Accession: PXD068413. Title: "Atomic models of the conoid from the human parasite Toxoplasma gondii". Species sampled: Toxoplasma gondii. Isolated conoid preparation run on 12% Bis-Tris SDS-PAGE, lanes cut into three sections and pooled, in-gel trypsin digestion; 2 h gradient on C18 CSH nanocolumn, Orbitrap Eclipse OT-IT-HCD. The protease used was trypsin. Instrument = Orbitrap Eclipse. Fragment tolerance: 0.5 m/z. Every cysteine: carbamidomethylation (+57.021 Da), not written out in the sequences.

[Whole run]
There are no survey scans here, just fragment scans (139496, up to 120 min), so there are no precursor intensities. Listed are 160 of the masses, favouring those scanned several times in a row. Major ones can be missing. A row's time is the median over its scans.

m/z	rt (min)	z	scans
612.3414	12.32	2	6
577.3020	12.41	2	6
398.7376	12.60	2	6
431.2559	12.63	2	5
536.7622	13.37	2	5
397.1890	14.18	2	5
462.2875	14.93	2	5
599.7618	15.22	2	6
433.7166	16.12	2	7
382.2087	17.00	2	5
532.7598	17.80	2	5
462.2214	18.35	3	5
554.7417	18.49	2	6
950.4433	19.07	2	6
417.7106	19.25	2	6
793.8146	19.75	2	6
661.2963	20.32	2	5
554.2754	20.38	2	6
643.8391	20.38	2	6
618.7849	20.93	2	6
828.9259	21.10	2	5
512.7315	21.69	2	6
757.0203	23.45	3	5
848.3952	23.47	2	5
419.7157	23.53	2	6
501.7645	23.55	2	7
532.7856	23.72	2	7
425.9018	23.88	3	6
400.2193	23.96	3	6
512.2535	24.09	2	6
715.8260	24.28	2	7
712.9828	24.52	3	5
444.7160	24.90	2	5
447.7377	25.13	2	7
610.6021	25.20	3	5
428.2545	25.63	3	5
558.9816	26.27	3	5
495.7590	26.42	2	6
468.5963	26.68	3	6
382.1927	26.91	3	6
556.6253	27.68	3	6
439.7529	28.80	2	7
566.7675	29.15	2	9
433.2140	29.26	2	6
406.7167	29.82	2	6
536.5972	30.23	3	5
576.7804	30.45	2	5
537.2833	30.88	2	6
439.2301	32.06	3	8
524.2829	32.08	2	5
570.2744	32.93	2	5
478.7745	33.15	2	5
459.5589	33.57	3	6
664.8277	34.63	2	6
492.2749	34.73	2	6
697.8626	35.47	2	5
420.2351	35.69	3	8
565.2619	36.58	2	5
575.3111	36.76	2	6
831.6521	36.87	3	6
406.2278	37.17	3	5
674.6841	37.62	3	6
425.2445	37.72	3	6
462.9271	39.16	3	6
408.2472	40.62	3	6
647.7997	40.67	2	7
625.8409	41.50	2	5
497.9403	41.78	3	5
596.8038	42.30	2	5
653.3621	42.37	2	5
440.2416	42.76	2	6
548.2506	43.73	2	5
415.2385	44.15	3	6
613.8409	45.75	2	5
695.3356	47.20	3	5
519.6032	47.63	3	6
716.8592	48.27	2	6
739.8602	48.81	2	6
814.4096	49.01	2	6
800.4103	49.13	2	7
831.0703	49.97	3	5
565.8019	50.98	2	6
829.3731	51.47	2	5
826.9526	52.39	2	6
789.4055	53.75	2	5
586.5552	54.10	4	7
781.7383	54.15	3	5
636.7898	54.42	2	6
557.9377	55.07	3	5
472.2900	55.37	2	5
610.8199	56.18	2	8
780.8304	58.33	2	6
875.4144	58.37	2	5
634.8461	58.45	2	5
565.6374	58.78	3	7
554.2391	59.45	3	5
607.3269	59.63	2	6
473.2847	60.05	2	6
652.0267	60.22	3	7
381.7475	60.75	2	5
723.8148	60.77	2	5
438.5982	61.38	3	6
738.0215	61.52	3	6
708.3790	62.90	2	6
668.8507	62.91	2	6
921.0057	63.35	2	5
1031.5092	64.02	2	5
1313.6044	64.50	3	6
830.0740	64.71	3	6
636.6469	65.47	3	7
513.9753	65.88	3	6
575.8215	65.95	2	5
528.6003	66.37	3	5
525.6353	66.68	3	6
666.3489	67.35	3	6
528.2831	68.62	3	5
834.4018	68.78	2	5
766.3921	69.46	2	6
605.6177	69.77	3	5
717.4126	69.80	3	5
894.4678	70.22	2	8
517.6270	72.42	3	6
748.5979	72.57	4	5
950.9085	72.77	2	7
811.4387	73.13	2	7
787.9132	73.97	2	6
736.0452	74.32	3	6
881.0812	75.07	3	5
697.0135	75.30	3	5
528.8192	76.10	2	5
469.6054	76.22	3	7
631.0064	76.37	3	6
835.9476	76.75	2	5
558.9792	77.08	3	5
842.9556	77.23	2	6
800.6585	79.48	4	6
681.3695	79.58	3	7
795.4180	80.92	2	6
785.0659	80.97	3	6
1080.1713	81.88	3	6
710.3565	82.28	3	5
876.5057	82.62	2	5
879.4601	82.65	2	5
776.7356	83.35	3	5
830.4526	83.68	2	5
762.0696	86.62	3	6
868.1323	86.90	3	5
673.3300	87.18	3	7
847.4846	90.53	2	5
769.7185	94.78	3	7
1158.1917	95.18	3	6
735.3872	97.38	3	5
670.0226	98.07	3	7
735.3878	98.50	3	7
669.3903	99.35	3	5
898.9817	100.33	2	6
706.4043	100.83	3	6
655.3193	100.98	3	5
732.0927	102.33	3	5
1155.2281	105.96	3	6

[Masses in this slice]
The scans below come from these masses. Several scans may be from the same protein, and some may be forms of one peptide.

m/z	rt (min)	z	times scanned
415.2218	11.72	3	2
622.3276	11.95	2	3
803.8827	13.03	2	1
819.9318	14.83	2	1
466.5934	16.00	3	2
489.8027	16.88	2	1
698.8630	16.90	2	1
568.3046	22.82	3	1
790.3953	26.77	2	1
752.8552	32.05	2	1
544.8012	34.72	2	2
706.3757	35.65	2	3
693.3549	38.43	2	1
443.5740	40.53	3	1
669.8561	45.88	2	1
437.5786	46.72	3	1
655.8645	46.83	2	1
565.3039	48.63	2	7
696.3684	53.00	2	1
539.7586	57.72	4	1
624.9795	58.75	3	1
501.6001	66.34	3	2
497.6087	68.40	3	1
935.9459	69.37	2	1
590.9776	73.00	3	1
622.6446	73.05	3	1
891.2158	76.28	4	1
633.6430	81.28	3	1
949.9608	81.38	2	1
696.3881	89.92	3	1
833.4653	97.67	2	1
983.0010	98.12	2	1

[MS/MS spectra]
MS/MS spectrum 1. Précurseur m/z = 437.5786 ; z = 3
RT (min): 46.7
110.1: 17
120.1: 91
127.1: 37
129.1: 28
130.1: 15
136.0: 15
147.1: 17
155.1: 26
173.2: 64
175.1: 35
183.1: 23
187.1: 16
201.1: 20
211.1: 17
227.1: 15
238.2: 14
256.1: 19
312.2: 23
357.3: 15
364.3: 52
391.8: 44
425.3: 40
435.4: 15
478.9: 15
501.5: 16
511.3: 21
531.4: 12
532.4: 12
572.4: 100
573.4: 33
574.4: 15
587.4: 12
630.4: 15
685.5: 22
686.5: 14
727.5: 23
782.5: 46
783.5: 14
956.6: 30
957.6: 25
Shortlist:
* GPTVSSPIFLHR, very high, 99%
Labelled peaks:
110.1: 17 <immonium H>
120.1: 91 <immonium F>
127.1: 37 <a2>
129.1: 28 <none>
130.1: 15 <none>
136.0: 15 <none>
147.1: 17 <none>
155.1: 26 <b2>
173.2: 64 <none>
175.1: 35 <y1>
183.1: 23 <none>
187.1: 16 <none>
201.1: 20 <none>
211.1: 17 <none>
227.1: 15 <none>
238.2: 14 <b3-H2O>
256.1: 19 <none>
312.2: 23 <y2>
357.3: 15 <none>
364.3: 52 <none>
391.8: 44 <y6++>
425.3: 40 <y3>
435.4: 15 <y7++>
478.9: 15 <y8++>
501.5: 16 <none>
511.3: 21 <b6-H2O>
531.4: 12 <none>
532.4: 12 <none>
572.4: 100 <y4>
573.4: 33 <y4 M+1>
574.4: 15 <none>
587.4: 12 <none>
630.4: 15 <none>
685.5: 22 <y5>
686.5: 14 <none>
727.5: 23 <none>
782.5: 46 <y6>
783.5: 14 <y6 M+1>
956.6: 30 <y8>
957.6: 25 <none>

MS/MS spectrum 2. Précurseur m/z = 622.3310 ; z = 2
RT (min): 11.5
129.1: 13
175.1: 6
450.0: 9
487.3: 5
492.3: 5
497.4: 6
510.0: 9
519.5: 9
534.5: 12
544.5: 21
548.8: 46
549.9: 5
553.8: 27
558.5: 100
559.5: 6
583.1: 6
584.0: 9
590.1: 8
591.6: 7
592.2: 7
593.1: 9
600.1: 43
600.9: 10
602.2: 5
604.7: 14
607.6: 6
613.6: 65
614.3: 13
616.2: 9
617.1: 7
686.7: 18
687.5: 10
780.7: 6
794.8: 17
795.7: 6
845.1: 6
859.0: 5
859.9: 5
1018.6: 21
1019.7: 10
Shortlist:
* KPPSHAEGAPPR, high, 90%
Labelled peaks:
129.1: 13 <none>
175.1: 6 <y1>
450.0: 9 <none>
487.3: 5 <none>
492.3: 5 <none>
497.4: 6 <y5>
510.0: 9 <y10++>
519.5: 9 <none>
534.5: 12 <none>
544.5: 21 <none>
548.8: 46 <none>
549.9: 5 <none>
553.8: 27 <none>
558.5: 100 <y11++>
559.5: 6 <none>
583.1: 6 <none>
584.0: 9 <none>
590.1: 8 <none>
591.6: 7 <none>
592.2: 7 <none>
593.1: 9 <none>
600.1: 43 <none>
600.9: 10 <none>
602.2: 5 <none>
604.7: 14 <none>
607.6: 6 <none>
613.6: 65 <precursor-H2O++>
614.3: 13 <none>
616.2: 9 <none>
617.1: 7 <none>
686.7: 18 <none>
687.5: 10 <none>
780.7: 6 <none>
794.8: 17 <none>
795.7: 6 <none>
845.1: 6 <none>
859.0: 5 <none>
859.9: 5 <none>
1018.6: 21 <y10>
1019.7: 10 <y10 M+1>

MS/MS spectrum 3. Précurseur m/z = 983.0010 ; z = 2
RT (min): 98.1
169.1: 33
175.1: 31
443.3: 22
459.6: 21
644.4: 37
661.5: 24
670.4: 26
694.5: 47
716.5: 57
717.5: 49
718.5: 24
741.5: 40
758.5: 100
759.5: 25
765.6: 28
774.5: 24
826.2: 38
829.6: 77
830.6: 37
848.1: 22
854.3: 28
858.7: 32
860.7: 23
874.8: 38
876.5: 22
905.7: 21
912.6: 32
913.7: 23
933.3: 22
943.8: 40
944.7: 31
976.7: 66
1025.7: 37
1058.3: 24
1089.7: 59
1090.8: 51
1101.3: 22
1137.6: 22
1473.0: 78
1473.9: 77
Shortlist:
* TLGSCNNELFAPLLM[Oxidation]LR, high, 90%
Labelled peaks:
169.1: 33 <none>
175.1: 31 <y1>
443.3: 22 <none>
459.6: 21 <none>
644.4: 37 <none>
661.5: 24 <y5>
670.4: 26 <none>
694.5: 47 <none>
716.5: 57 <none>
717.5: 49 <none>
718.5: 24 <none>
741.5: 40 <none>
758.5: 100 <y6>
759.5: 25 <y6 M+1>
765.6: 28 <none>
774.5: 24 <none>
826.2: 38 <none>
829.6: 77 <y7>
830.6: 37 <y7 M+1>
848.1: 22 <none>
854.3: 28 <none>
858.7: 32 <none>
860.7: 23 <none>
874.8: 38 <none>
876.5: 22 <b8>
905.7: 21 <none>
912.6: 32 <none>
913.7: 23 <none>
933.3: 22 <none>
943.8: 40 <none>
944.7: 31 <none>
976.7: 66 <y8>
1025.7: 37 <none>
1058.3: 24 <none>
1089.7: 59 <y9>
1090.8: 51 <y9 M+1>
1101.3: 22 <none>
1137.6: 22 <none>
1473.0: 78 <none>
1473.9: 77 <none>

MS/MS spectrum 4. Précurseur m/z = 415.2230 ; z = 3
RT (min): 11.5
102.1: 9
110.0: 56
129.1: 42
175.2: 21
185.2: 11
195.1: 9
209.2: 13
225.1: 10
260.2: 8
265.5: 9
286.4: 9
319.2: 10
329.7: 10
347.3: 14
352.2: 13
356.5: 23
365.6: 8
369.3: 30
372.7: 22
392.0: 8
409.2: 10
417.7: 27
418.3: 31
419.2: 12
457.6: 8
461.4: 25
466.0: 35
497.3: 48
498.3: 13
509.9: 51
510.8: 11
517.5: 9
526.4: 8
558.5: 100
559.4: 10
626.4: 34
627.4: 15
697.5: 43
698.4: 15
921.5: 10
The same neutral mass as scan 2, at another charge and at about the same time. Shared peaks include that scan's y1, y5, y10++ and y11++.
Shortlist:
* KPPSHAEGAPPR, very high, 99%
Labelled peaks:
102.1: 9 <none>
110.0: 56 <immonium H>
129.1: 42 <none>
175.2: 21 <y1>
185.2: 11 <y3++>
195.1: 9 <none>
209.2: 13 <b2-NH3>
225.1: 10 <none>
260.2: 8 <none>
265.5: 9 <none>
286.4: 9 <none>
319.2: 10 <none>
329.7: 10 <none>
347.3: 14 <none>
352.2: 13 <y3-NH3>
356.5: 23 <none>
365.6: 8 <none>
369.3: 30 <y3>
372.7: 22 <y11+++>
392.0: 8 <none>
409.2: 10 <none>
417.7: 27 <y8++>
418.3: 31 <none>
419.2: 12 <none>
457.6: 8 <none>
461.4: 25 <y9++>
466.0: 35 <none>
497.3: 48 <y5>
498.3: 13 <y5 M+1>
509.9: 51 <y10++>
510.8: 11 <none>
517.5: 9 <none>
526.4: 8 <b11-H2O++>
558.5: 100 <y11++>
559.4: 10 <none>
626.4: 34 <y6>
627.4: 15 <y6 M+1>
697.5: 43 <y7>
698.4: 15 <y7 M+1>
921.5: 10 <y9>

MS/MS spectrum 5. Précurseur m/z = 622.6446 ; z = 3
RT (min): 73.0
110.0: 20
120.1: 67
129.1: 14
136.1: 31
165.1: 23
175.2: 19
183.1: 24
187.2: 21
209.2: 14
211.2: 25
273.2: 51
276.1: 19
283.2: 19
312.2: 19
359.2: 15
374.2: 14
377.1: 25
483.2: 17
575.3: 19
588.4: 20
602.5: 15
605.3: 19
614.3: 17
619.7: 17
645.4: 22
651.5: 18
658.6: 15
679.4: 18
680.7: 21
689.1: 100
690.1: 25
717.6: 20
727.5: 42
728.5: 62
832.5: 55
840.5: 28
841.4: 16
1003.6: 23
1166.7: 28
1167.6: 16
Shortlist: unassigned

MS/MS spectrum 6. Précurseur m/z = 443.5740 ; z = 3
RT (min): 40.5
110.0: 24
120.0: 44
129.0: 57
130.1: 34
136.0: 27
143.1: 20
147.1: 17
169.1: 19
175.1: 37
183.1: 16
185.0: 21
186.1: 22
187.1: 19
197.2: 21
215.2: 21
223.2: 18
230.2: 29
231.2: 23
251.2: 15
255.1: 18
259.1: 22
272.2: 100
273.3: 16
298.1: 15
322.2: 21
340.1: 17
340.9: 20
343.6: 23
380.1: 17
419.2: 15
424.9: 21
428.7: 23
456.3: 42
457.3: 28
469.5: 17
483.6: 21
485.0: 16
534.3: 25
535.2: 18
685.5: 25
Shortlist: no confident match

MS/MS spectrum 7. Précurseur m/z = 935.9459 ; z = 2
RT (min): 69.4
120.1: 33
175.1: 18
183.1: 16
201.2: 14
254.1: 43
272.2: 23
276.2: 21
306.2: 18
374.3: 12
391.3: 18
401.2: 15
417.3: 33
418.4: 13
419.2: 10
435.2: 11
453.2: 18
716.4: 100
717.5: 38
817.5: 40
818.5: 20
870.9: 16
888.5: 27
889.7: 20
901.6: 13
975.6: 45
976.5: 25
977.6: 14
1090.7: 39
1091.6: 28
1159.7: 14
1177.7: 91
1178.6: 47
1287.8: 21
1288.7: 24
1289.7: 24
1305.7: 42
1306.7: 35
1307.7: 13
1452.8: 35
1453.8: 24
Shortlist:
* LSAFFQSDSATPSDLER, very high, 99%
Labelled peaks:
120.1: 33 <immonium F>
175.1: 18 <y1>
183.1: 16 <b2-H2O>
201.2: 14 <b2>
254.1: 43 <none>
272.2: 23 <b3>
276.2: 21 <none>
306.2: 18 <none>
374.3: 12 <none>
391.3: 18 <a4>
401.2: 15 <b4-H2O>
417.3: 33 <y3>
418.4: 13 <none>
419.2: 10 <none>
435.2: 11 <none>
453.2: 18 <none>
716.4: 100 <y6>
717.5: 38 <y6 M+1>
817.5: 40 <y7>
818.5: 20 <y7 M+1>
870.9: 16 <none>
888.5: 27 <y8>
889.7: 20 <y8 M+1>
901.6: 13 <none>
975.6: 45 <y9>
976.5: 25 <y9 M+1>
977.6: 14 <none>
1090.7: 39 <y10>
1091.6: 28 <y10 M+1>
1159.7: 14 <y11-H2O>
1177.7: 91 <y11>
1178.6: 47 <y11 M+1>
1287.8: 21 <y12-H2O>
1288.7: 24 <y12-NH3>
1289.7: 24 <y12-NH3 M+1>
1305.7: 42 <y12>
1306.7: 35 <y12 M+1>
1307.7: 13 <none>
1452.8: 35 <y13>
1453.8: 24 <y13 M+1>

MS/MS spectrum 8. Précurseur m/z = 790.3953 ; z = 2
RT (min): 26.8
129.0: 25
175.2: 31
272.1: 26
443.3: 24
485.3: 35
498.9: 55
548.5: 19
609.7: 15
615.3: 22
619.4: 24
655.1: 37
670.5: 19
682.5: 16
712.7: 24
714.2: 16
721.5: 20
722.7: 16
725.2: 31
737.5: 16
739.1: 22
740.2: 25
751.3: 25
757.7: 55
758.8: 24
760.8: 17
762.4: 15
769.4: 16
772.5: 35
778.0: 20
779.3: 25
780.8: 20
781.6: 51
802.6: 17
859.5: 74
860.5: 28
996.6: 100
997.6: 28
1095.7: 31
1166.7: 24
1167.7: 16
Shortlist:
* GVDAAAVHGGLAQEER, very high, 99%
Labelled peaks:
129.0: 25 <none>
175.2: 31 <y1>
272.1: 26 <b3>
443.3: 24 <none>
485.3: 35 <b6>
498.9: 55 <y9++>
548.5: 19 <y10++>
609.7: 15 <none>
615.3: 22 <y5-NH3>
619.4: 24 <y12++>
655.1: 37 <y13++>
670.5: 19 <none>
682.5: 16 <none>
712.7: 24 <y14++>
714.2: 16 <none>
721.5: 20 <b8>
722.7: 16 <none>
725.2: 31 <none>
737.5: 16 <none>
739.1: 22 <none>
740.2: 25 <none>
751.3: 25 <none>
757.7: 55 <none>
758.8: 24 <none>
760.8: 17 <none>
762.4: 15 <none>
769.4: 16 <none>
772.5: 35 <none>
778.0: 20 <none>
779.3: 25 <none>
780.8: 20 <none>
781.6: 51 <precursor-H2O++>
802.6: 17 <y7>
859.5: 74 <y8>
860.5: 28 <y8 M+1>
996.6: 100 <y9>
997.6: 28 <y9 M+1>
1095.7: 31 <y10>
1166.7: 24 <y11>
1167.7: 16 <y11 M+1>

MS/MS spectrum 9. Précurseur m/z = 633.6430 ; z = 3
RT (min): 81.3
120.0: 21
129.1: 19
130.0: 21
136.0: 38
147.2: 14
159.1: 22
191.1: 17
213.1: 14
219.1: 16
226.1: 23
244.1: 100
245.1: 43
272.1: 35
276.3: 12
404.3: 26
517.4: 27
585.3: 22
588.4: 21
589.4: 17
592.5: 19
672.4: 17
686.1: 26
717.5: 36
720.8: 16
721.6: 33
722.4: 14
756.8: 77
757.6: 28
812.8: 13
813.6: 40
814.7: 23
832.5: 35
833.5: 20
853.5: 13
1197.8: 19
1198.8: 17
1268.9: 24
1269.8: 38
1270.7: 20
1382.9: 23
Shortlist:
* AFVETAVDAYDEAIQTR, very high, 99%
Labelled peaks:
120.0: 21 <immonium F>
129.1: 19 <none>
130.0: 21 <none>
136.0: 38 <immonium Y>
147.2: 14 <none>
159.1: 22 <none>
191.1: 17 <a2>
213.1: 14 <none>
219.1: 16 <b2>
226.1: 23 <none>
244.1: 100 <none>
245.1: 43 <none>
272.1: 35 <none>
276.3: 12 <y2>
404.3: 26 <y3>
517.4: 27 <y4>
585.3: 22 <none>
588.4: 21 <y5>
589.4: 17 <none>
592.5: 19 <none>
672.4: 17 <none>
686.1: 26 <none>
717.5: 36 <y6>
720.8: 16 <none>
721.6: 33 <none>
722.4: 14 <none>
756.8: 77 <none>
757.6: 28 <none>
812.8: 13 <b15++>
813.6: 40 <none>
814.7: 23 <none>
832.5: 35 <y7>
833.5: 20 <none>
853.5: 13 <none>
1197.8: 19 <none>
1198.8: 17 <none>
1268.9: 24 <none>
1269.8: 38 <none>
1270.7: 20 <none>
1382.9: 23 <none>

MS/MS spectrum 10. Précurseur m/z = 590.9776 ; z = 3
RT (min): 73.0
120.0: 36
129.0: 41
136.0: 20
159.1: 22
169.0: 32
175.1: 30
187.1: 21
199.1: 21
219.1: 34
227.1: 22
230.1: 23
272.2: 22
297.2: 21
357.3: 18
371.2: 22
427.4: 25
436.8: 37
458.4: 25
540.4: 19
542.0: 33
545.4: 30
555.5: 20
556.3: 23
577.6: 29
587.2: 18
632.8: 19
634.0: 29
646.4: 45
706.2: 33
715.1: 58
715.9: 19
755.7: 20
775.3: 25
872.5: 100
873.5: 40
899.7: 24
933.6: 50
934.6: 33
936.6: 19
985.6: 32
Shortlist:
* AGTLWEKLPETSWPR, very high, 99%
Labelled peaks:
120.0: 36 <none>
129.0: 41 <b2>
136.0: 20 <none>
159.1: 22 <immonium W>
169.0: 32 <none>
175.1: 30 <y1>
187.1: 21 <none>
199.1: 21 <none>
219.1: 34 <none>
227.1: 22 <none>
230.1: 23 <b3>
272.2: 22 <y2>
297.2: 21 <none>
357.3: 18 <none>
371.2: 22 <none>
427.4: 25 <none>
436.8: 37 <y7++>
458.4: 25 <y3>
540.4: 19 <none>
542.0: 33 <none>
545.4: 30 <y4>
555.5: 20 <none>
556.3: 23 <none>
577.6: 29 <none>
587.2: 18 <none>
632.8: 19 <none>
634.0: 29 <none>
646.4: 45 <y5>
706.2: 33 <none>
715.1: 58 <y11++>
715.9: 19 <none>
755.7: 20 <none>
775.3: 25 <y6>
872.5: 100 <y7>
873.5: 40 <y7 M+1>
899.7: 24 <b8>
933.6: 50 <none>
934.6: 33 <none>
936.6: 19 <none>
985.6: 32 <y8>

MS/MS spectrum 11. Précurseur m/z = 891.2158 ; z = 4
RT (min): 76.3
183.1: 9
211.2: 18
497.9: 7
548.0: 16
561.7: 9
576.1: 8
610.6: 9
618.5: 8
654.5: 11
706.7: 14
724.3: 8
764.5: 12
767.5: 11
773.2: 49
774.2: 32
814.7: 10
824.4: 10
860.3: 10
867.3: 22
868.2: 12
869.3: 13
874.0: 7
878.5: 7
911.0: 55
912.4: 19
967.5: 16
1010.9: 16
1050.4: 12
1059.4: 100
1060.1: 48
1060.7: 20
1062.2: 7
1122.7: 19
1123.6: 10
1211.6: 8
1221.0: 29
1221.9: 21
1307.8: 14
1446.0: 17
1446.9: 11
Shortlist:
* YAQSNPHNPIPLLPSLSSTPPAEAPSPELGARPR, high, 90%
Labelled peaks:
183.1: 9 <none>
211.2: 18 <none>
497.9: 7 <none>
548.0: 16 <none>
561.7: 9 <b10++>
576.1: 8 <y11++>
610.6: 9 <b11++>
618.5: 8 <none>
654.5: 11 <none>
706.7: 14 <y21+++>
724.3: 8 <y14++>
764.5: 12 <none>
767.5: 11 <none>
773.2: 49 <y15++>
774.2: 32 <none>
814.7: 10 <none>
824.4: 10 <none>
860.3: 10 <none>
867.3: 22 <y17++>
868.2: 12 <none>
869.3: 13 <none>
874.0: 7 <none>
878.5: 7 <none>
911.0: 55 <none>
912.4: 19 <b8>
967.5: 16 <y19++>
1010.9: 16 <y20++>
1050.4: 12 <none>
1059.4: 100 <y21++>
1060.1: 48 <none>
1060.7: 20 <none>
1062.2: 7 <none>
1122.7: 19 <b10>
1123.6: 10 <b10 M+1>
1211.6: 8 <none>
1221.0: 29 <y24++>
1221.9: 21 <none>
1307.8: 14 <none>
1446.0: 17 <b13>
1446.9: 11 <b13 M+1>

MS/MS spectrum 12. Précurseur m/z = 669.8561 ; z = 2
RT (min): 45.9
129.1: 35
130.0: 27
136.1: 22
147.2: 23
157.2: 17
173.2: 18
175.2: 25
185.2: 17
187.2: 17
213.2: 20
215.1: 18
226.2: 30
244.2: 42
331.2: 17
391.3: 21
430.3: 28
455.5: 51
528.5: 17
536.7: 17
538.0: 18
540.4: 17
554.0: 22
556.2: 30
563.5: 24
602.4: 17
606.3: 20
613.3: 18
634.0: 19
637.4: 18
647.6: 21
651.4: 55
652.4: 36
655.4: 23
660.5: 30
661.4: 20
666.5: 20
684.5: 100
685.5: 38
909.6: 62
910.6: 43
Shortlist:
* VGGTDPQPPVFPK, very high, 99%
Labelled peaks:
129.1: 35 <a2>
130.0: 27 <none>
136.1: 22 <none>
147.2: 23 <y1>
157.2: 17 <b2>
173.2: 18 <none>
175.2: 25 <none>
185.2: 17 <none>
187.2: 17 <none>
213.2: 20 <none>
215.1: 18 <none>
226.2: 30 <y2-H2O>
244.2: 42 <y2>
331.2: 17 <none>
391.3: 21 <y3>
430.3: 28 <b5>
455.5: 51 <y8++>
528.5: 17 <none>
536.7: 17 <none>
538.0: 18 <none>
540.4: 17 <none>
554.0: 22 <none>
556.2: 30 <none>
563.5: 24 <y10++>
602.4: 17 <none>
606.3: 20 <none>
613.3: 18 <none>
634.0: 19 <none>
637.4: 18 <b7-H2O>
647.6: 21 <none>
651.4: 55 <none>
652.4: 36 <none>
655.4: 23 <b7>
660.5: 30 <precursor-H2O++>
661.4: 20 <none>
666.5: 20 <none>
684.5: 100 <y6>
685.5: 38 <y6 M+1>
909.6: 62 <y8>
910.6: 43 <y8 M+1>

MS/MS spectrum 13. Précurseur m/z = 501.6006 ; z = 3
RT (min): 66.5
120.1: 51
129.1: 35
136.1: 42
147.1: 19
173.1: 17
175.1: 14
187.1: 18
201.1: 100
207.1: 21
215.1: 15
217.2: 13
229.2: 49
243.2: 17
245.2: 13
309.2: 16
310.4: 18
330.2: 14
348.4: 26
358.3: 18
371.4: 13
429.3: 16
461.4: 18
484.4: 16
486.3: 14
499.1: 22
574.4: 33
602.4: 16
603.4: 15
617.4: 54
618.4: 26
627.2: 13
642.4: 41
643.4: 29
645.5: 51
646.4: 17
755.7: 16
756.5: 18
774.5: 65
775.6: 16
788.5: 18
Shortlist: unidentified

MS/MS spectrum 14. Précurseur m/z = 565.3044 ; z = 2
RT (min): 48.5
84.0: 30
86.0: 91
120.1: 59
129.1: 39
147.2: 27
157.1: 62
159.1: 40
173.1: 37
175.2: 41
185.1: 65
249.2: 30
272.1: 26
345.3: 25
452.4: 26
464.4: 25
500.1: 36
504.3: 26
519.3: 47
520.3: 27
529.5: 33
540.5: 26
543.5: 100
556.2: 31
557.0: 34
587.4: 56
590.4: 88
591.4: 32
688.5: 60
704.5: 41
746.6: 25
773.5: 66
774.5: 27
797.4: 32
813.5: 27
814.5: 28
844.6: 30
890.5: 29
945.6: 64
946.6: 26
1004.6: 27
Shortlist:
* IATAWSEVPR, very high, 99%
Labelled peaks:
84.0: 30 <none>
86.0: 91 <none>
120.1: 59 <none>
129.1: 39 <none>
147.2: 27 <none>
157.1: 62 <a2 or y1-H2O>
159.1: 40 <immonium W>
173.1: 37 <none>
175.2: 41 <y1>
185.1: 65 <b2>
249.2: 30 <none>
272.1: 26 <y2>
345.3: 25 <none>
452.4: 26 <none>
464.4: 25 <y8-H2O++>
500.1: 36 <none>
504.3: 26 <none>
519.3: 47 <none>
520.3: 27 <none>
529.5: 33 <none>
540.5: 26 <none>
543.5: 100 <b5>
556.2: 31 <precursor-H2O++>
557.0: 34 <none>
587.4: 56 <y5>
590.4: 88 <none>
591.4: 32 <none>
688.5: 60 <none>
704.5: 41 <none>
746.6: 25 <none>
773.5: 66 <y6>
774.5: 27 <y6 M+1>
797.4: 32 <none>
813.5: 27 <none>
814.5: 28 <none>
844.6: 30 <y7>
890.5: 29 <none>
945.6: 64 <y8>
946.6: 26 <y8 M+1>
1004.6: 27 <none>

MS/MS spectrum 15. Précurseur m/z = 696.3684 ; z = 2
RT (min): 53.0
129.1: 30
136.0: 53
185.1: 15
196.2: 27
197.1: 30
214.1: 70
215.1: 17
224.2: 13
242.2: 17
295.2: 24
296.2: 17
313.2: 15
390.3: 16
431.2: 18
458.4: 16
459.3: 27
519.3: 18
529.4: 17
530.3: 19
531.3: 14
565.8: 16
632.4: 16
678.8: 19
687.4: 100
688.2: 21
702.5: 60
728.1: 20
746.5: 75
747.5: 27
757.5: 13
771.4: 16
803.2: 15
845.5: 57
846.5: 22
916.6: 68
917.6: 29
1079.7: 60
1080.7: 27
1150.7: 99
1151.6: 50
Shortlist:
* QIAYAVNLESAGR, very high, 99%
Labelled peaks:
129.1: 30 <none>
136.0: 53 <immonium Y>
185.1: 15 <none>
196.2: 27 <none>
197.1: 30 <none>
214.1: 70 <a2>
215.1: 17 <none>
224.2: 13 <b2-H2O>
242.2: 17 <b2>
295.2: 24 <b3-H2O>
296.2: 17 <none>
313.2: 15 <b3>
390.3: 16 <y4>
431.2: 18 <none>
458.4: 16 <b4-H2O>
459.3: 27 <b4-NH3>
519.3: 18 <y5>
529.4: 17 <b5-H2O>
530.3: 19 <b5-NH3>
531.3: 14 <none>
565.8: 16 <none>
632.4: 16 <y6>
678.8: 19 <none>
687.4: 100 <precursor-H2O++>
688.2: 21 <none>
702.5: 60 <none>
728.1: 20 <none>
746.5: 75 <y7>
747.5: 27 <y7 M+1>
757.5: 13 <none>
771.4: 16 <none>
803.2: 15 <none>
845.5: 57 <y8>
846.5: 22 <y8 M+1>
916.6: 68 <y9>
917.6: 29 <y9 M+1>
1079.7: 60 <y10>
1080.7: 27 <y10 M+1>
1150.7: 99 <y11>
1151.6: 50 <y11 M+1>

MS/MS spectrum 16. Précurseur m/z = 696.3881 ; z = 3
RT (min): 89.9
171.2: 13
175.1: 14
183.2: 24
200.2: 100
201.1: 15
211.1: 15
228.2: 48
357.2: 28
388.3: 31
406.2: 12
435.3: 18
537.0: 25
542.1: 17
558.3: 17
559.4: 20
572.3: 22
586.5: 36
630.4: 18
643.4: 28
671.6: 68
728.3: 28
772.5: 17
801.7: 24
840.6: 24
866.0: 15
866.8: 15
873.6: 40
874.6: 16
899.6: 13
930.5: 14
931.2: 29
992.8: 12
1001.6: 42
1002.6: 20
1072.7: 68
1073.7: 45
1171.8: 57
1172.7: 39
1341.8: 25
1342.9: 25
Shortlist:
* VAPAPAAVVAGEVDPLASLSPR, high, 90%
Labelled peaks:
171.2: 13 <b2>
175.1: 14 <y1>
183.2: 24 <none>
200.2: 100 <none>
201.1: 15 <none>
211.1: 15 <none>
228.2: 48 <none>
357.2: 28 <none>
388.3: 31 <none>
406.2: 12 <none>
435.3: 18 <none>
537.0: 25 <none>
542.1: 17 <none>
558.3: 17 <none>
559.4: 20 <y5>
572.3: 22 <none>
586.5: 36 <none>
630.4: 18 <y6>
643.4: 28 <none>
671.6: 68 <none>
728.3: 28 <none>
772.5: 17 <none>
801.7: 24 <none>
840.6: 24 <y8>
866.0: 15 <y18-H2O++>
866.8: 15 <none>
873.6: 40 <none>
874.6: 16 <none>
899.6: 13 <b20-H2O++>
930.5: 14 <none>
931.2: 29 <none>
992.8: 12 <none>
1001.6: 42 <none>
1002.6: 20 <none>
1072.7: 68 <none>
1073.7: 45 <none>
1171.8: 57 <none>
1172.7: 39 <none>
1341.8: 25 <none>
1342.9: 25 <none>

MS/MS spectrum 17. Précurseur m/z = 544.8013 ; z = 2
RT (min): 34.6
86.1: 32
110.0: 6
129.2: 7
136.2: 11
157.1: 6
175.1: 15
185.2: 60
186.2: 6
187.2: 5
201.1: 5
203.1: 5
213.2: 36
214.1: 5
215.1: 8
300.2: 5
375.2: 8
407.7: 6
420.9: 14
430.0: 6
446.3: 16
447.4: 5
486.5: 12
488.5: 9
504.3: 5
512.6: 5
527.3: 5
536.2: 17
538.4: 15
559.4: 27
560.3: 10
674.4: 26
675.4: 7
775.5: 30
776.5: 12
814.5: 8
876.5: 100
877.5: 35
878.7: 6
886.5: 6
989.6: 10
Shortlist:
* VLTTDLAAER, very high, 99%
Labelled peaks:
86.1: 32 <immonium L/I>
110.0: 6 <none>
129.2: 7 <none>
136.2: 11 <none>
157.1: 6 <y1-H2O>
175.1: 15 <y1>
185.2: 60 <a2>
186.2: 6 <none>
187.2: 5 <none>
201.1: 5 <none>
203.1: 5 <none>
213.2: 36 <b2>
214.1: 5 <none>
215.1: 8 <none>
300.2: 5 <none>
375.2: 8 <y3>
407.7: 6 <none>
420.9: 14 <none>
430.0: 6 <none>
446.3: 16 <y4>
447.4: 5 <y4 M+1>
486.5: 12 <y9-H2O++>
488.5: 9 <none>
504.3: 5 <none>
512.6: 5 <none>
527.3: 5 <none>
536.2: 17 <precursor-H2O++>
538.4: 15 <none>
559.4: 27 <y5>
560.3: 10 <y5 M+1>
674.4: 26 <y6>
675.4: 7 <y6 M+1>
775.5: 30 <y7>
776.5: 12 <y7 M+1>
814.5: 8 <none>
876.5: 100 <y8>
877.5: 35 <y8 M+1>
878.7: 6 <none>
886.5: 6 <a9>
989.6: 10 <y9>

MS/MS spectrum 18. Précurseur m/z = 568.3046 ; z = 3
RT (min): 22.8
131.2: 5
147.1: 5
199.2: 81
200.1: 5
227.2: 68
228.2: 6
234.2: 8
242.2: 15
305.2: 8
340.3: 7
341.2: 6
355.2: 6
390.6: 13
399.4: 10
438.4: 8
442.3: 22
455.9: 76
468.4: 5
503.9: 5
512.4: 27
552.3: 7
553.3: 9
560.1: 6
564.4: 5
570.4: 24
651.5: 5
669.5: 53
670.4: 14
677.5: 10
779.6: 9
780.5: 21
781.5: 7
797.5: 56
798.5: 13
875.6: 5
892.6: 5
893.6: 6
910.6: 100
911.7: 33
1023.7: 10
Shortlist: unidentified

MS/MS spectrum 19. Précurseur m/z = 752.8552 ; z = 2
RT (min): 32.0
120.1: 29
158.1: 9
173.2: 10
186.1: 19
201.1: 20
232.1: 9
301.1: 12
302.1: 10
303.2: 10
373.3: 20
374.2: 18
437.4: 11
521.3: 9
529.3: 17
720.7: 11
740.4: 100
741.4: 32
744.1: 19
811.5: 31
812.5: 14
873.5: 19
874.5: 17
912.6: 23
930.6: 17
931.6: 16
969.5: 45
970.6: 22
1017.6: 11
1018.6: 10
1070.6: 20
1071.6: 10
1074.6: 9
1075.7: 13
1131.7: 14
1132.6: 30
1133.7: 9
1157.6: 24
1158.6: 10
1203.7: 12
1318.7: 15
Shortlist:
* EAFSTGTAPNPEAGR, very high, 99%
Labelled peaks:
120.1: 29 <immonium F>
158.1: 9 <y1-NH3>
173.2: 10 <a2>
186.1: 19 <none>
201.1: 20 <b2>
232.1: 9 <y2>
301.1: 12 <none>
302.1: 10 <none>
303.2: 10 <y3>
373.3: 20 <none>
374.2: 18 <none>
437.4: 11 <none>
521.3: 9 <none>
529.3: 17 <y5>
720.7: 11 <none>
740.4: 100 <y7>
741.4: 32 <y7 M+1>
744.1: 19 <precursor-H2O++>
811.5: 31 <y8>
812.5: 14 <y8 M+1>
873.5: 19 <none>
874.5: 17 <none>
912.6: 23 <y9>
930.6: 17 <none>
931.6: 16 <none>
969.5: 45 <y10>
970.6: 22 <y10 M+1>
1017.6: 11 <none>
1018.6: 10 <none>
1070.6: 20 <y11>
1071.6: 10 <y11 M+1>
1074.6: 9 <none>
1075.7: 13 <none>
1131.7: 14 <none>
1132.6: 30 <none>
1133.7: 9 <none>
1157.6: 24 <y12>
1158.6: 10 <y12 M+1>
1203.7: 12 <none>
1318.7: 15 <none>

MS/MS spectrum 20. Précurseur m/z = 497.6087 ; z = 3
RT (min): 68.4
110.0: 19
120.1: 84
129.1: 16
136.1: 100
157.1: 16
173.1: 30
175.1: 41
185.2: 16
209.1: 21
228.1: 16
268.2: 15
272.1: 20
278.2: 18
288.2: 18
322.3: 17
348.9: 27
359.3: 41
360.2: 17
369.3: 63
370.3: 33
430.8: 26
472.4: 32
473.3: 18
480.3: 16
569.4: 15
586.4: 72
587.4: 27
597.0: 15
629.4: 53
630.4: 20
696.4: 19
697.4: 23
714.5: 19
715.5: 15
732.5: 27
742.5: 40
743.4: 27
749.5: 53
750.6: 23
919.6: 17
Shortlist:
* HALYSGLYNLALR, very high, 99%
Labelled peaks:
110.0: 19 <immonium H>
120.1: 84 <none>
129.1: 16 <none>
136.1: 100 <immonium Y>
157.1: 16 <y1-H2O>
173.1: 30 <none>
175.1: 41 <y1>
185.2: 16 <none>
209.1: 21 <b2>
228.1: 16 <none>
268.2: 15 <none>
272.1: 20 <none>
278.2: 18 <none>
288.2: 18 <y2>
322.3: 17 <b3>
348.9: 27 <none>
359.3: 41 <y3>
360.2: 17 <none>
369.3: 63 <none>
370.3: 33 <none>
430.8: 26 <none>
472.4: 32 <y4>
473.3: 18 <none>
480.3: 16 <none>
569.4: 15 <y5-NH3>
586.4: 72 <y5>
587.4: 27 <y5 M+1>
597.0: 15 <none>
629.4: 53 <b6>
630.4: 20 <b6 M+1>
696.4: 19 <none>
697.4: 23 <none>
714.5: 19 <none>
715.5: 15 <none>
732.5: 27 <y6-NH3>
742.5: 40 <b7>
743.4: 27 <none>
749.5: 53 <y6>
750.6: 23 <y6 M+1>
919.6: 17 <y8>

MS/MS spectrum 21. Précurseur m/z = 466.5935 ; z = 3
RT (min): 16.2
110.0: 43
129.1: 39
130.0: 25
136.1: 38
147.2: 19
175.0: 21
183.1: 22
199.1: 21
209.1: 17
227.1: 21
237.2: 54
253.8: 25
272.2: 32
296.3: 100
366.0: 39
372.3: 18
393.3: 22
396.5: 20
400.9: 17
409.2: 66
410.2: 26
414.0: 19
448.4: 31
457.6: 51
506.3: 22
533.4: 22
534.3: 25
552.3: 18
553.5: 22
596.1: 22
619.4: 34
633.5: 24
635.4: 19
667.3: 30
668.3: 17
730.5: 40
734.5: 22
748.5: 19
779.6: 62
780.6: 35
Shortlist: none found

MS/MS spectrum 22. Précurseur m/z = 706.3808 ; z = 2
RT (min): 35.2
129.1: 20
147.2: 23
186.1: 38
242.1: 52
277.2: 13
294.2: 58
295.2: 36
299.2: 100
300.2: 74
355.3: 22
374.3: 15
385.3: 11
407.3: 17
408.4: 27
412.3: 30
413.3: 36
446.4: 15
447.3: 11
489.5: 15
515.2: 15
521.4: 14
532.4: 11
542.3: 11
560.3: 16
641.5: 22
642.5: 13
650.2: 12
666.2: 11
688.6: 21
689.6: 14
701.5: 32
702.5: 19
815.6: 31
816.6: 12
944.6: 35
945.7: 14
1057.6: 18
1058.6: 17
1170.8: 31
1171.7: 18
Shortlist:
* IQLLENPDDAKR, very high, 99%
Labelled peaks:
129.1: 20 <none>
147.2: 23 <none>
186.1: 38 <none>
242.1: 52 <b2>
277.2: 13 <none>
294.2: 58 <none>
295.2: 36 <none>
299.2: 100 <none>
300.2: 74 <none>
355.3: 22 <b3>
374.3: 15 <y3>
385.3: 11 <none>
407.3: 17 <none>
408.4: 27 <y7++>
412.3: 30 <none>
413.3: 36 <none>
446.4: 15 <none>
447.3: 11 <none>
489.5: 15 <y4>
515.2: 15 <none>
521.4: 14 <none>
532.4: 11 <none>
542.3: 11 <none>
560.3: 16 <none>
641.5: 22 <none>
642.5: 13 <none>
650.2: 12 <y11++>
666.2: 11 <none>
688.6: 21 <none>
689.6: 14 <none>
701.5: 32 <y6>
702.5: 19 <y6 M+1>
815.6: 31 <y7>
816.6: 12 <y7 M+1>
944.6: 35 <y8>
945.7: 14 <y8 M+1>
1057.6: 18 <y9>
1058.6: 17 <none>
1170.8: 31 <y10>
1171.7: 18 <y10 M+1>

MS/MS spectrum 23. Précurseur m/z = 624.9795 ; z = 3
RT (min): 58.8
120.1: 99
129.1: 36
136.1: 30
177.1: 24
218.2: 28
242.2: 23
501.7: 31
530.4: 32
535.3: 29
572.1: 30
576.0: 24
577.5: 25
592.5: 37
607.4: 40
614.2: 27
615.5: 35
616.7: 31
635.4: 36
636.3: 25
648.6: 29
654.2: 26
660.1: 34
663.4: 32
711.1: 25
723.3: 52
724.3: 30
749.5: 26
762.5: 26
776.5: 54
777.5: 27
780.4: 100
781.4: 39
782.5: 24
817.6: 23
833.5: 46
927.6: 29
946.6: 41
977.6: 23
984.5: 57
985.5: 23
Shortlist:
* YIKEEILGFGSTSDDAK, very high, 99%
Labelled peaks:
120.1: 99 <immonium F>
129.1: 36 <y1-H2O>
136.1: 30 <immonium Y>
177.1: 24 <none>
218.2: 28 <y2>
242.2: 23 <none>
501.7: 31 <none>
530.4: 32 <none>
535.3: 29 <y5>
572.1: 30 <none>
576.0: 24 <b10++>
577.5: 25 <none>
592.5: 37 <none>
607.4: 40 <none>
614.2: 27 <none>
615.5: 35 <none>
616.7: 31 <none>
635.4: 36 <none>
636.3: 25 <y6>
648.6: 29 <none>
654.2: 26 <none>
660.1: 34 <none>
663.4: 32 <b5>
711.1: 25 <none>
723.3: 52 <y7>
724.3: 30 <y7 M+1>
749.5: 26 <none>
762.5: 26 <none>
776.5: 54 <b6>
777.5: 27 <b6 M+1>
780.4: 100 <y8>
781.4: 39 <y8 M+1>
782.5: 24 <none>
817.6: 23 <none>
833.5: 46 <none>
927.6: 29 <y9>
946.6: 41 <b8>
977.6: 23 <none>
984.5: 57 <y10>
985.5: 23 <y10 M+1>

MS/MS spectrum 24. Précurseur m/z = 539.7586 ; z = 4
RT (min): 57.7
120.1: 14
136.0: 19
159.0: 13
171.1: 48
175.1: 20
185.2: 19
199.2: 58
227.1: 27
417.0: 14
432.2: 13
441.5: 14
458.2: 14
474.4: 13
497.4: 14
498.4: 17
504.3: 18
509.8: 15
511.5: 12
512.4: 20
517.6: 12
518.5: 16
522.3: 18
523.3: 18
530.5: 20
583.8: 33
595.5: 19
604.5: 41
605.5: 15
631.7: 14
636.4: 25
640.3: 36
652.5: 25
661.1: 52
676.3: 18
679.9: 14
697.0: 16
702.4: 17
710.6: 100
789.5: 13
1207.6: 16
Shortlist: unknown

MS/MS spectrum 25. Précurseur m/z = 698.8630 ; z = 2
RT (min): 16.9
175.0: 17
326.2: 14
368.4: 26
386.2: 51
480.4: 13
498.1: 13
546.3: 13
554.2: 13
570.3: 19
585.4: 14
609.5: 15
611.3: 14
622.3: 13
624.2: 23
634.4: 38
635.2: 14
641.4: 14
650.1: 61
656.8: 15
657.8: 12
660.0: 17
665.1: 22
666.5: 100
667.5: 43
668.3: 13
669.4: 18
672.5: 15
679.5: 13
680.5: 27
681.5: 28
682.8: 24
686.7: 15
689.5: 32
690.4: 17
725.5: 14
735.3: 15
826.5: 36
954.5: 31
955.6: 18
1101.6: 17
Shortlist:
* ETLVQTTGPHGTR, very high, 99%
Labelled peaks:
175.0: 17 <y1>
326.2: 14 <b3-H2O>
368.4: 26 <none>
386.2: 51 <none>
480.4: 13 <none>
498.1: 13 <none>
546.3: 13 <none>
554.2: 13 <b5-NH3>
570.3: 19 <none>
585.4: 14 <none>
609.5: 15 <none>
611.3: 14 <none>
622.3: 13 <none>
624.2: 23 <none>
634.4: 38 <y12++>
635.2: 14 <none>
641.4: 14 <none>
650.1: 61 <none>
656.8: 15 <none>
657.8: 12 <none>
660.0: 17 <none>
665.1: 22 <none>
666.5: 100 <none>
667.5: 43 <none>
668.3: 13 <none>
669.4: 18 <none>
672.5: 15 <b6>
679.5: 13 <none>
680.5: 27 <none>
681.5: 28 <none>
682.8: 24 <none>
686.7: 15 <none>
689.5: 32 <precursor-H2O++>
690.4: 17 <none>
725.5: 14 <y7>
735.3: 15 <none>
826.5: 36 <y8>
954.5: 31 <y9>
955.6: 18 <y9 M+1>
1101.6: 17 <none>

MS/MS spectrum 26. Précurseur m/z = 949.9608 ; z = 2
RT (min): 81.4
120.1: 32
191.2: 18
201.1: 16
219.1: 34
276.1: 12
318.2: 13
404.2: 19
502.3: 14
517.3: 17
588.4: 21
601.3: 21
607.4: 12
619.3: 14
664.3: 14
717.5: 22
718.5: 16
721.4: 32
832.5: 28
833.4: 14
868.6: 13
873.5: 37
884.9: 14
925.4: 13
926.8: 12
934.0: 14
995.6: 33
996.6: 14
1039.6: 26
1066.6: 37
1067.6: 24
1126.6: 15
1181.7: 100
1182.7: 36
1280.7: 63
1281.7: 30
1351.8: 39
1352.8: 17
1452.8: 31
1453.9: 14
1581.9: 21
Same neutral mass as scan 9, at another charge and at about the same time. The peaks in common include scan 9's b2, y2, y3, y4, y5, y6 and y7.
Shortlist:
* AFVETAVDAYDEAIQTR, very high, 99%
Labelled peaks:
120.1: 32 <immonium F>
191.2: 18 <a2>
201.1: 16 <b2-H2O>
219.1: 34 <b2>
276.1: 12 <y2>
318.2: 13 <b3>
404.2: 19 <y3>
502.3: 14 <none>
517.3: 17 <y4>
588.4: 21 <y5>
601.3: 21 <b6-H2O>
607.4: 12 <none>
619.3: 14 <b6>
664.3: 14 <none>
717.5: 22 <y6>
718.5: 16 <b7>
721.4: 32 <none>
832.5: 28 <y7>
833.4: 14 <none>
868.6: 13 <none>
873.5: 37 <none>
884.9: 14 <none>
925.4: 13 <none>
926.8: 12 <none>
934.0: 14 <none>
995.6: 33 <y8>
996.6: 14 <y8 M+1>
1039.6: 26 <a10>
1066.6: 37 <y9>
1067.6: 24 <b10>
1126.6: 15 <none>
1181.7: 100 <y10>
1182.7: 36 <none>
1280.7: 63 <y11>
1281.7: 30 <y11 M+1>
1351.8: 39 <y12>
1352.8: 17 <y12 M+1>
1452.8: 31 <y13>
1453.9: 14 <y13 M+1>
1581.9: 21 <y14>

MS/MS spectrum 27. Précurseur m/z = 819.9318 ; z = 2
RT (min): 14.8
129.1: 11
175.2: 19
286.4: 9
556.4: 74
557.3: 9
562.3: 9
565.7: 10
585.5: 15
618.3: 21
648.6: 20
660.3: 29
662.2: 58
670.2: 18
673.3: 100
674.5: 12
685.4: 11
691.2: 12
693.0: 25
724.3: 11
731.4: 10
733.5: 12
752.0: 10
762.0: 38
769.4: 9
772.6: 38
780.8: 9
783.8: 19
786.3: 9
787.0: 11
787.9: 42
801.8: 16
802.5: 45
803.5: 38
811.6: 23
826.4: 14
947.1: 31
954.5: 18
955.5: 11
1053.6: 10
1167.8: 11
Compared with scan 25, this peptide measures about 242.14 Da heavier. Shared peaks include that scan's y1, y8 and y9.
Shortlist:
* GGKETLVQTTGPHGTR, moderate, 75%
* anything else, very low, 25%
Labelled peaks:
129.1: 11 <none>
175.2: 19 <y1>
286.4: 9 <none>
556.4: 74 <none>
557.3: 9 <none>
562.3: 9 <none>
565.7: 10 <none>
585.5: 15 <b12++>
618.3: 21 <none>
648.6: 20 <none>
660.3: 29 <none>
662.2: 58 <none>
670.2: 18 <none>
673.3: 100 <none>
674.5: 12 <none>
685.4: 11 <b7>
691.2: 12 <none>
693.0: 25 <none>
724.3: 11 <none>
731.4: 10 <none>
733.5: 12 <none>
752.0: 10 <none>
762.0: 38 <none>
769.4: 9 <none>
772.6: 38 <none>
780.8: 9 <none>
783.8: 19 <none>
786.3: 9 <none>
787.0: 11 <none>
787.9: 42 <none>
801.8: 16 <none>
802.5: 45 <none>
803.5: 38 <none>
811.6: 23 <none>
826.4: 14 <y8>
947.1: 31 <none>
954.5: 18 <y9>
955.5: 11 <y9 M+1>
1053.6: 10 <y10>
1167.8: 11 <none>

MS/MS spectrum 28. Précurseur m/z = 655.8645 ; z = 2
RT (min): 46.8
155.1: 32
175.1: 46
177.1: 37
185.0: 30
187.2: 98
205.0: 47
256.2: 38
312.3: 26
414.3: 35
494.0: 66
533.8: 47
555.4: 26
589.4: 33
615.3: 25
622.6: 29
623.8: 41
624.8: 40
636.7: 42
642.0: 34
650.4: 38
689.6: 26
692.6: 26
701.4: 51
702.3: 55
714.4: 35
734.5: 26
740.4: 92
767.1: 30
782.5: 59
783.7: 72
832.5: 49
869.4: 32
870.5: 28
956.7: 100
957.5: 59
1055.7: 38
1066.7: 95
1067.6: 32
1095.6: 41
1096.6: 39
Same neutral mass as scan 1, at another charge and at about the same time. Shared peaks include that scan's b2, y1, y2, y6 and y8.
Shortlist:
* GPTVSSPIFLHR, very high, 99%
Labelled peaks:
155.1: 32 <b2>
175.1: 46 <y1>
177.1: 37 <none>
185.0: 30 <none>
187.2: 98 <none>
205.0: 47 <none>
256.2: 38 <b3>
312.3: 26 <y2>
414.3: 35 <a5>
494.0: 66 <none>
533.8: 47 <none>
555.4: 26 <y4-NH3>
589.4: 33 <none>
615.3: 25 <none>
622.6: 29 <none>
623.8: 41 <none>
624.8: 40 <none>
636.7: 42 <none>
642.0: 34 <none>
650.4: 38 <none>
689.6: 26 <none>
692.6: 26 <none>
701.4: 51 <none>
702.3: 55 <none>
714.4: 35 <none>
734.5: 26 <none>
740.4: 92 <none>
767.1: 30 <none>
782.5: 59 <y6>
783.7: 72 <none>
832.5: 49 <none>
869.4: 32 <y7>
870.5: 28 <none>
956.7: 100 <y8>
957.5: 59 <y8 M+1>
1055.7: 38 <y9>
1066.7: 95 <none>
1067.6: 32 <none>
1095.6: 41 <none>
1096.6: 39 <none>

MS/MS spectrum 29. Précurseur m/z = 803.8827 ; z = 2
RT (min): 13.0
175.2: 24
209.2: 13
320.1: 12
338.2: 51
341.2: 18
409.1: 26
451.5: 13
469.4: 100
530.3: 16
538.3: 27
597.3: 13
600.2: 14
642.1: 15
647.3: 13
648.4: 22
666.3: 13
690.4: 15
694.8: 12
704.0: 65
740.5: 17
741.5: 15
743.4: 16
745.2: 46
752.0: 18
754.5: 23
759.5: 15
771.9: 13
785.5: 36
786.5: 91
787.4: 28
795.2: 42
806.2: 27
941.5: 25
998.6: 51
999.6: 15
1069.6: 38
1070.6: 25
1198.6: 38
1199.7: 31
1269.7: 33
Shortlist:
* AEHAEAGPNATQAPSR, high, 90%
Labelled peaks:
175.2: 24 <y1>
209.2: 13 <none>
320.1: 12 <b3-H2O>
338.2: 51 <b3>
341.2: 18 <y3-H2O>
409.1: 26 <b4>
451.5: 13 <none>
469.4: 100 <none>
530.3: 16 <none>
538.3: 27 <b5>
597.3: 13 <none>
600.2: 14 <none>
642.1: 15 <none>
647.3: 13 <none>
648.4: 22 <b7-H2O>
666.3: 13 <b7>
690.4: 15 <none>
694.8: 12 <none>
704.0: 65 <y14++>
740.5: 17 <none>
741.5: 15 <none>
743.4: 16 <none>
745.2: 46 <none>
752.0: 18 <none>
754.5: 23 <none>
759.5: 15 <y15-H2O++>
771.9: 13 <none>
785.5: 36 <none>
786.5: 91 <none>
787.4: 28 <none>
795.2: 42 <precursor-H2O++>
806.2: 27 <none>
941.5: 25 <y9>
998.6: 51 <y10>
999.6: 15 <y10 M+1>
1069.6: 38 <y11>
1070.6: 25 <y11 M+1>
1198.6: 38 <y12>
1199.7: 31 <y12 M+1>
1269.7: 33 <y13>

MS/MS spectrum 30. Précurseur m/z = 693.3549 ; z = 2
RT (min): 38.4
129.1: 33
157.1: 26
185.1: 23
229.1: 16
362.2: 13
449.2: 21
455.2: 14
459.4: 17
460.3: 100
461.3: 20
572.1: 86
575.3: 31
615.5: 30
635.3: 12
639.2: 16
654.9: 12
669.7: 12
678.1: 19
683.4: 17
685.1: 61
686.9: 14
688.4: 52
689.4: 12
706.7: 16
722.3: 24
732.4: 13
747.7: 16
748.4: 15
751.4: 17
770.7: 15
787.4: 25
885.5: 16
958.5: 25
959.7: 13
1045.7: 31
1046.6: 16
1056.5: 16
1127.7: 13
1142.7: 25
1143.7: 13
Shortlist:
* GVSPSGNVLDPTSR, very high, 99%
Labelled peaks:
129.1: 33 <a2>
157.1: 26 <b2>
185.1: 23 <none>
229.1: 16 <none>
362.2: 13 <none>
449.2: 21 <none>
455.2: 14 <none>
459.4: 17 <none>
460.3: 100 <y4>
461.3: 20 <y4 M+1>
572.1: 86 <y11++>
575.3: 31 <y5>
615.5: 30 <y12++>
635.3: 12 <none>
639.2: 16 <none>
654.9: 12 <none>
669.7: 12 <none>
678.1: 19 <none>
683.4: 17 <none>
685.1: 61 <none>
686.9: 14 <none>
688.4: 52 <y6>
689.4: 12 <y6 M+1>
706.7: 16 <none>
722.3: 24 <none>
732.4: 13 <none>
747.7: 16 <none>
748.4: 15 <none>
751.4: 17 <none>
770.7: 15 <none>
787.4: 25 <y7>
885.5: 16 <none>
958.5: 25 <y9>
959.7: 13 <y9 M+1>
1045.7: 31 <y10>
1046.6: 16 <y10 M+1>
1056.5: 16 <none>
1127.7: 13 <none>
1142.7: 25 <y11>
1143.7: 13 <y11 M+1>

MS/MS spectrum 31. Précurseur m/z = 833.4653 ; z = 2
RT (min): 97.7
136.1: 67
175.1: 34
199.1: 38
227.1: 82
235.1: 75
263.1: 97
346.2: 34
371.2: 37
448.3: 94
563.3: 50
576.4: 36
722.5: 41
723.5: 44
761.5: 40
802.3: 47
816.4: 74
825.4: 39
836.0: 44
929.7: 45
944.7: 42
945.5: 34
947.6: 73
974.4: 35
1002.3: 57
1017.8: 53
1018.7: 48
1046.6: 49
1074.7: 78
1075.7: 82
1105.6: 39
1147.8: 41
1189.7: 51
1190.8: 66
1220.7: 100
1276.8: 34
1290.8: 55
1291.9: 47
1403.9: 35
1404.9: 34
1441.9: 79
Shortlist:
* YVLTDGPVVFSLISR, very high, 99%
Labelled peaks:
136.1: 67 <none>
175.1: 34 <y1>
199.1: 38 <none>
227.1: 82 <none>
235.1: 75 <a2>
263.1: 97 <b2>
346.2: 34 <none>
371.2: 37 <none>
448.3: 94 <none>
563.3: 50 <none>
576.4: 36 <none>
722.5: 41 <y6>
723.5: 44 <none>
761.5: 40 <none>
802.3: 47 <none>
816.4: 74 <none>
825.4: 39 <none>
836.0: 44 <none>
929.7: 45 <none>
944.7: 42 <b9>
945.5: 34 <none>
947.6: 73 <none>
974.4: 35 <none>
1002.3: 57 <none>
1017.8: 53 <y9>
1018.7: 48 <none>
1046.6: 49 <none>
1074.7: 78 <y10>
1075.7: 82 <none>
1105.6: 39 <none>
1147.8: 41 <none>
1189.7: 51 <y11>
1190.8: 66 <none>
1220.7: 100 <none>
1276.8: 34 <none>
1290.8: 55 <y12>
1291.9: 47 <none>
1403.9: 35 <y13>
1404.9: 34 <none>
1441.9: 79 <none>

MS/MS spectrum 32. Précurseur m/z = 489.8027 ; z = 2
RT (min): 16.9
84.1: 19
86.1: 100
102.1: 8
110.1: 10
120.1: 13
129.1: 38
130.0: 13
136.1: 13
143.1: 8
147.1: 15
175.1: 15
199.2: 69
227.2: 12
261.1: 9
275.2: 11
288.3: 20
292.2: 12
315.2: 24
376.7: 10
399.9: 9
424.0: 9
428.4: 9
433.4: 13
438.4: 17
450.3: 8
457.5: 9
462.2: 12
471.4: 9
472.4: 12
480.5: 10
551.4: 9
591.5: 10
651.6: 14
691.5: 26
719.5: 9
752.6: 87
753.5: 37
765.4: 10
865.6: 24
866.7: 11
Shortlist:
* IISNIYKK, high, 95%
Labelled peaks:
84.1: 19 <none>
86.1: 100 <none>
102.1: 8 <none>
110.1: 10 <none>
120.1: 13 <none>
129.1: 38 <y1-H2O>
130.0: 13 <none>
136.1: 13 <immonium Y>
143.1: 8 <none>
147.1: 15 <y1>
175.1: 15 <none>
199.2: 69 <a2>
227.2: 12 <b2>
261.1: 9 <none>
275.2: 11 <y2>
288.3: 20 <none>
292.2: 12 <none>
315.2: 24 <none>
376.7: 10 <y6++>
399.9: 9 <none>
424.0: 9 <none>
428.4: 9 <b4>
433.4: 13 <y7++>
438.4: 17 <y3>
450.3: 8 <none>
457.5: 9 <none>
462.2: 12 <none>
471.4: 9 <none>
472.4: 12 <none>
480.5: 10 <none>
551.4: 9 <y4>
591.5: 10 <none>
651.6: 14 <none>
691.5: 26 <none>
719.5: 9 <none>
752.6: 87 <y6>
753.5: 37 <y6 M+1>
765.4: 10 <none>
865.6: 24 <y7>
866.7: 11 <y7 M+1>

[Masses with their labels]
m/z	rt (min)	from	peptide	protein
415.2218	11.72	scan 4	KPPSHAEGAPPR	Peptidase, M28 family protein (S8F0T7)
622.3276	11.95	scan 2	KPPSHAEGAPPR	Peptidase, M28 family protein (S8F0T7)
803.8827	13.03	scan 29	AEHAEAGPNATQAPSR	Peptidase, M28 family protein (S8F0T7)
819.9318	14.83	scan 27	GGKETLVQTTGPHGTR (uncertain)	Peptidase, M28 family protein (S8F0T7), if the peptide is right
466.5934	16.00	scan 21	unknown	-
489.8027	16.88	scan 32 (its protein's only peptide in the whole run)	IISNIYKK	Ribosomal protein L6, putative (A0A125YRZ9) (rests on one peptide)
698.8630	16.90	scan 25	ETLVQTTGPHGTR	Peptidase, M28 family protein (S8F0T7)
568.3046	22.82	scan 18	unknown	-
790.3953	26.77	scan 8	GVDAAAVHGGLAQEER	RNA helicase (A0A125YWJ2)
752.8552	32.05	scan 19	EAFSTGTAPNPEAGR	Peptidase, M28 family protein (S8F0T7)
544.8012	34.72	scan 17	VLTTDLAAER	Peptidase, M28 family protein (S8F0T7)
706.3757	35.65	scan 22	IQLLENPDDAKR	Kelch motif protein (A0A125YGF7)
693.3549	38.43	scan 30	GVSPSGNVLDPTSR	Peptidase, M28 family protein (S8F0T7)
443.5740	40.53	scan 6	unknown	-
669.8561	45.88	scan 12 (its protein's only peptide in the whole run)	VGGTDPQPPVFPK	Uncharacterized protein (A0A125YQQ1) (rests on one peptide)
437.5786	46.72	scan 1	GPTVSSPIFLHR	Peptidase, M28 family protein (S8F0T7)
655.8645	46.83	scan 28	GPTVSSPIFLHR	Peptidase, M28 family protein (S8F0T7)
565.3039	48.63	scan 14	IATAWSEVPR	Transmembrane protein (S8EZT3)
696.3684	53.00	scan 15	QIAYAVNLESAGR	Peptidase, M28 family protein (S8F0T7)
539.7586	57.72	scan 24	unknown	-
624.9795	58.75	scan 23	YIKEEILGFGSTSDDAK	Peptidase, M28 family protein (S8F0T7)
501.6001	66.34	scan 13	unknown	-
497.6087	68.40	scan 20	HALYSGLYNLALR	Peptidase, M28 family protein (S8F0T7)
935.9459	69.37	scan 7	LSAFFQSDSATPSDLER	Peptidase, M28 family protein (S8F0T7)
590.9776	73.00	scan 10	AGTLWEKLPETSWPR	Peptidase, M28 family protein (S8F0T7)
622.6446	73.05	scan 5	unknown	-
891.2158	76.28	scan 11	YAQSNPHNPIPLLPSLSSTPPAEAPSPELGARPR	Transmembrane protein (S8EZT3)
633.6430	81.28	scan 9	AFVETAVDAYDEAIQTR	Peptidase, M28 family protein (S8F0T7)
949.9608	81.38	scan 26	AFVETAVDAYDEAIQTR	Peptidase, M28 family protein (S8F0T7)
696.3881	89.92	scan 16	VAPAPAAVVAGEVDPLASLSPR	DNA-directed RNA polymerase subunit beta (A0A7J6K6E4)
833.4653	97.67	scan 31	YVLTDGPVVFSLISR	Kelch motif protein (A0A125YGF7)
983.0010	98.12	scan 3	TLGSCNNELFAPLLM[Oxidation]LR	Peptidase, M28 family protein (S8F0T7)

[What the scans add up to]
- Scans 1, 2, 3, 4, 7, 9, 10, 15, 17, 19, 20, 23, 25, 26, 28, 29 and 30: 14 peptides of Peptidase, M28 family protein (TGME49_225850, S8F0T7). These scans cover residues 23-38, 103-136, 141-155, 193-204, 306-339, 435-447, 566-578, 582-594, 679-688, 757-771, 1219-1232 and 1346-1357 of its 1555 residues. Scan 27 may belong here too.
- Scans 11 and 14: 2 peptides of Transmembrane protein (TGME49_288840, S8EZT3). These scans cover residues 32-41 and 240-273 of its 648 residues.
- Scans 22 and 31: 2 peptides of Kelch motif protein (TGME49_319340, A0A125YGF7). These scans cover residues 220-234 and 299-310 of its 481 residues.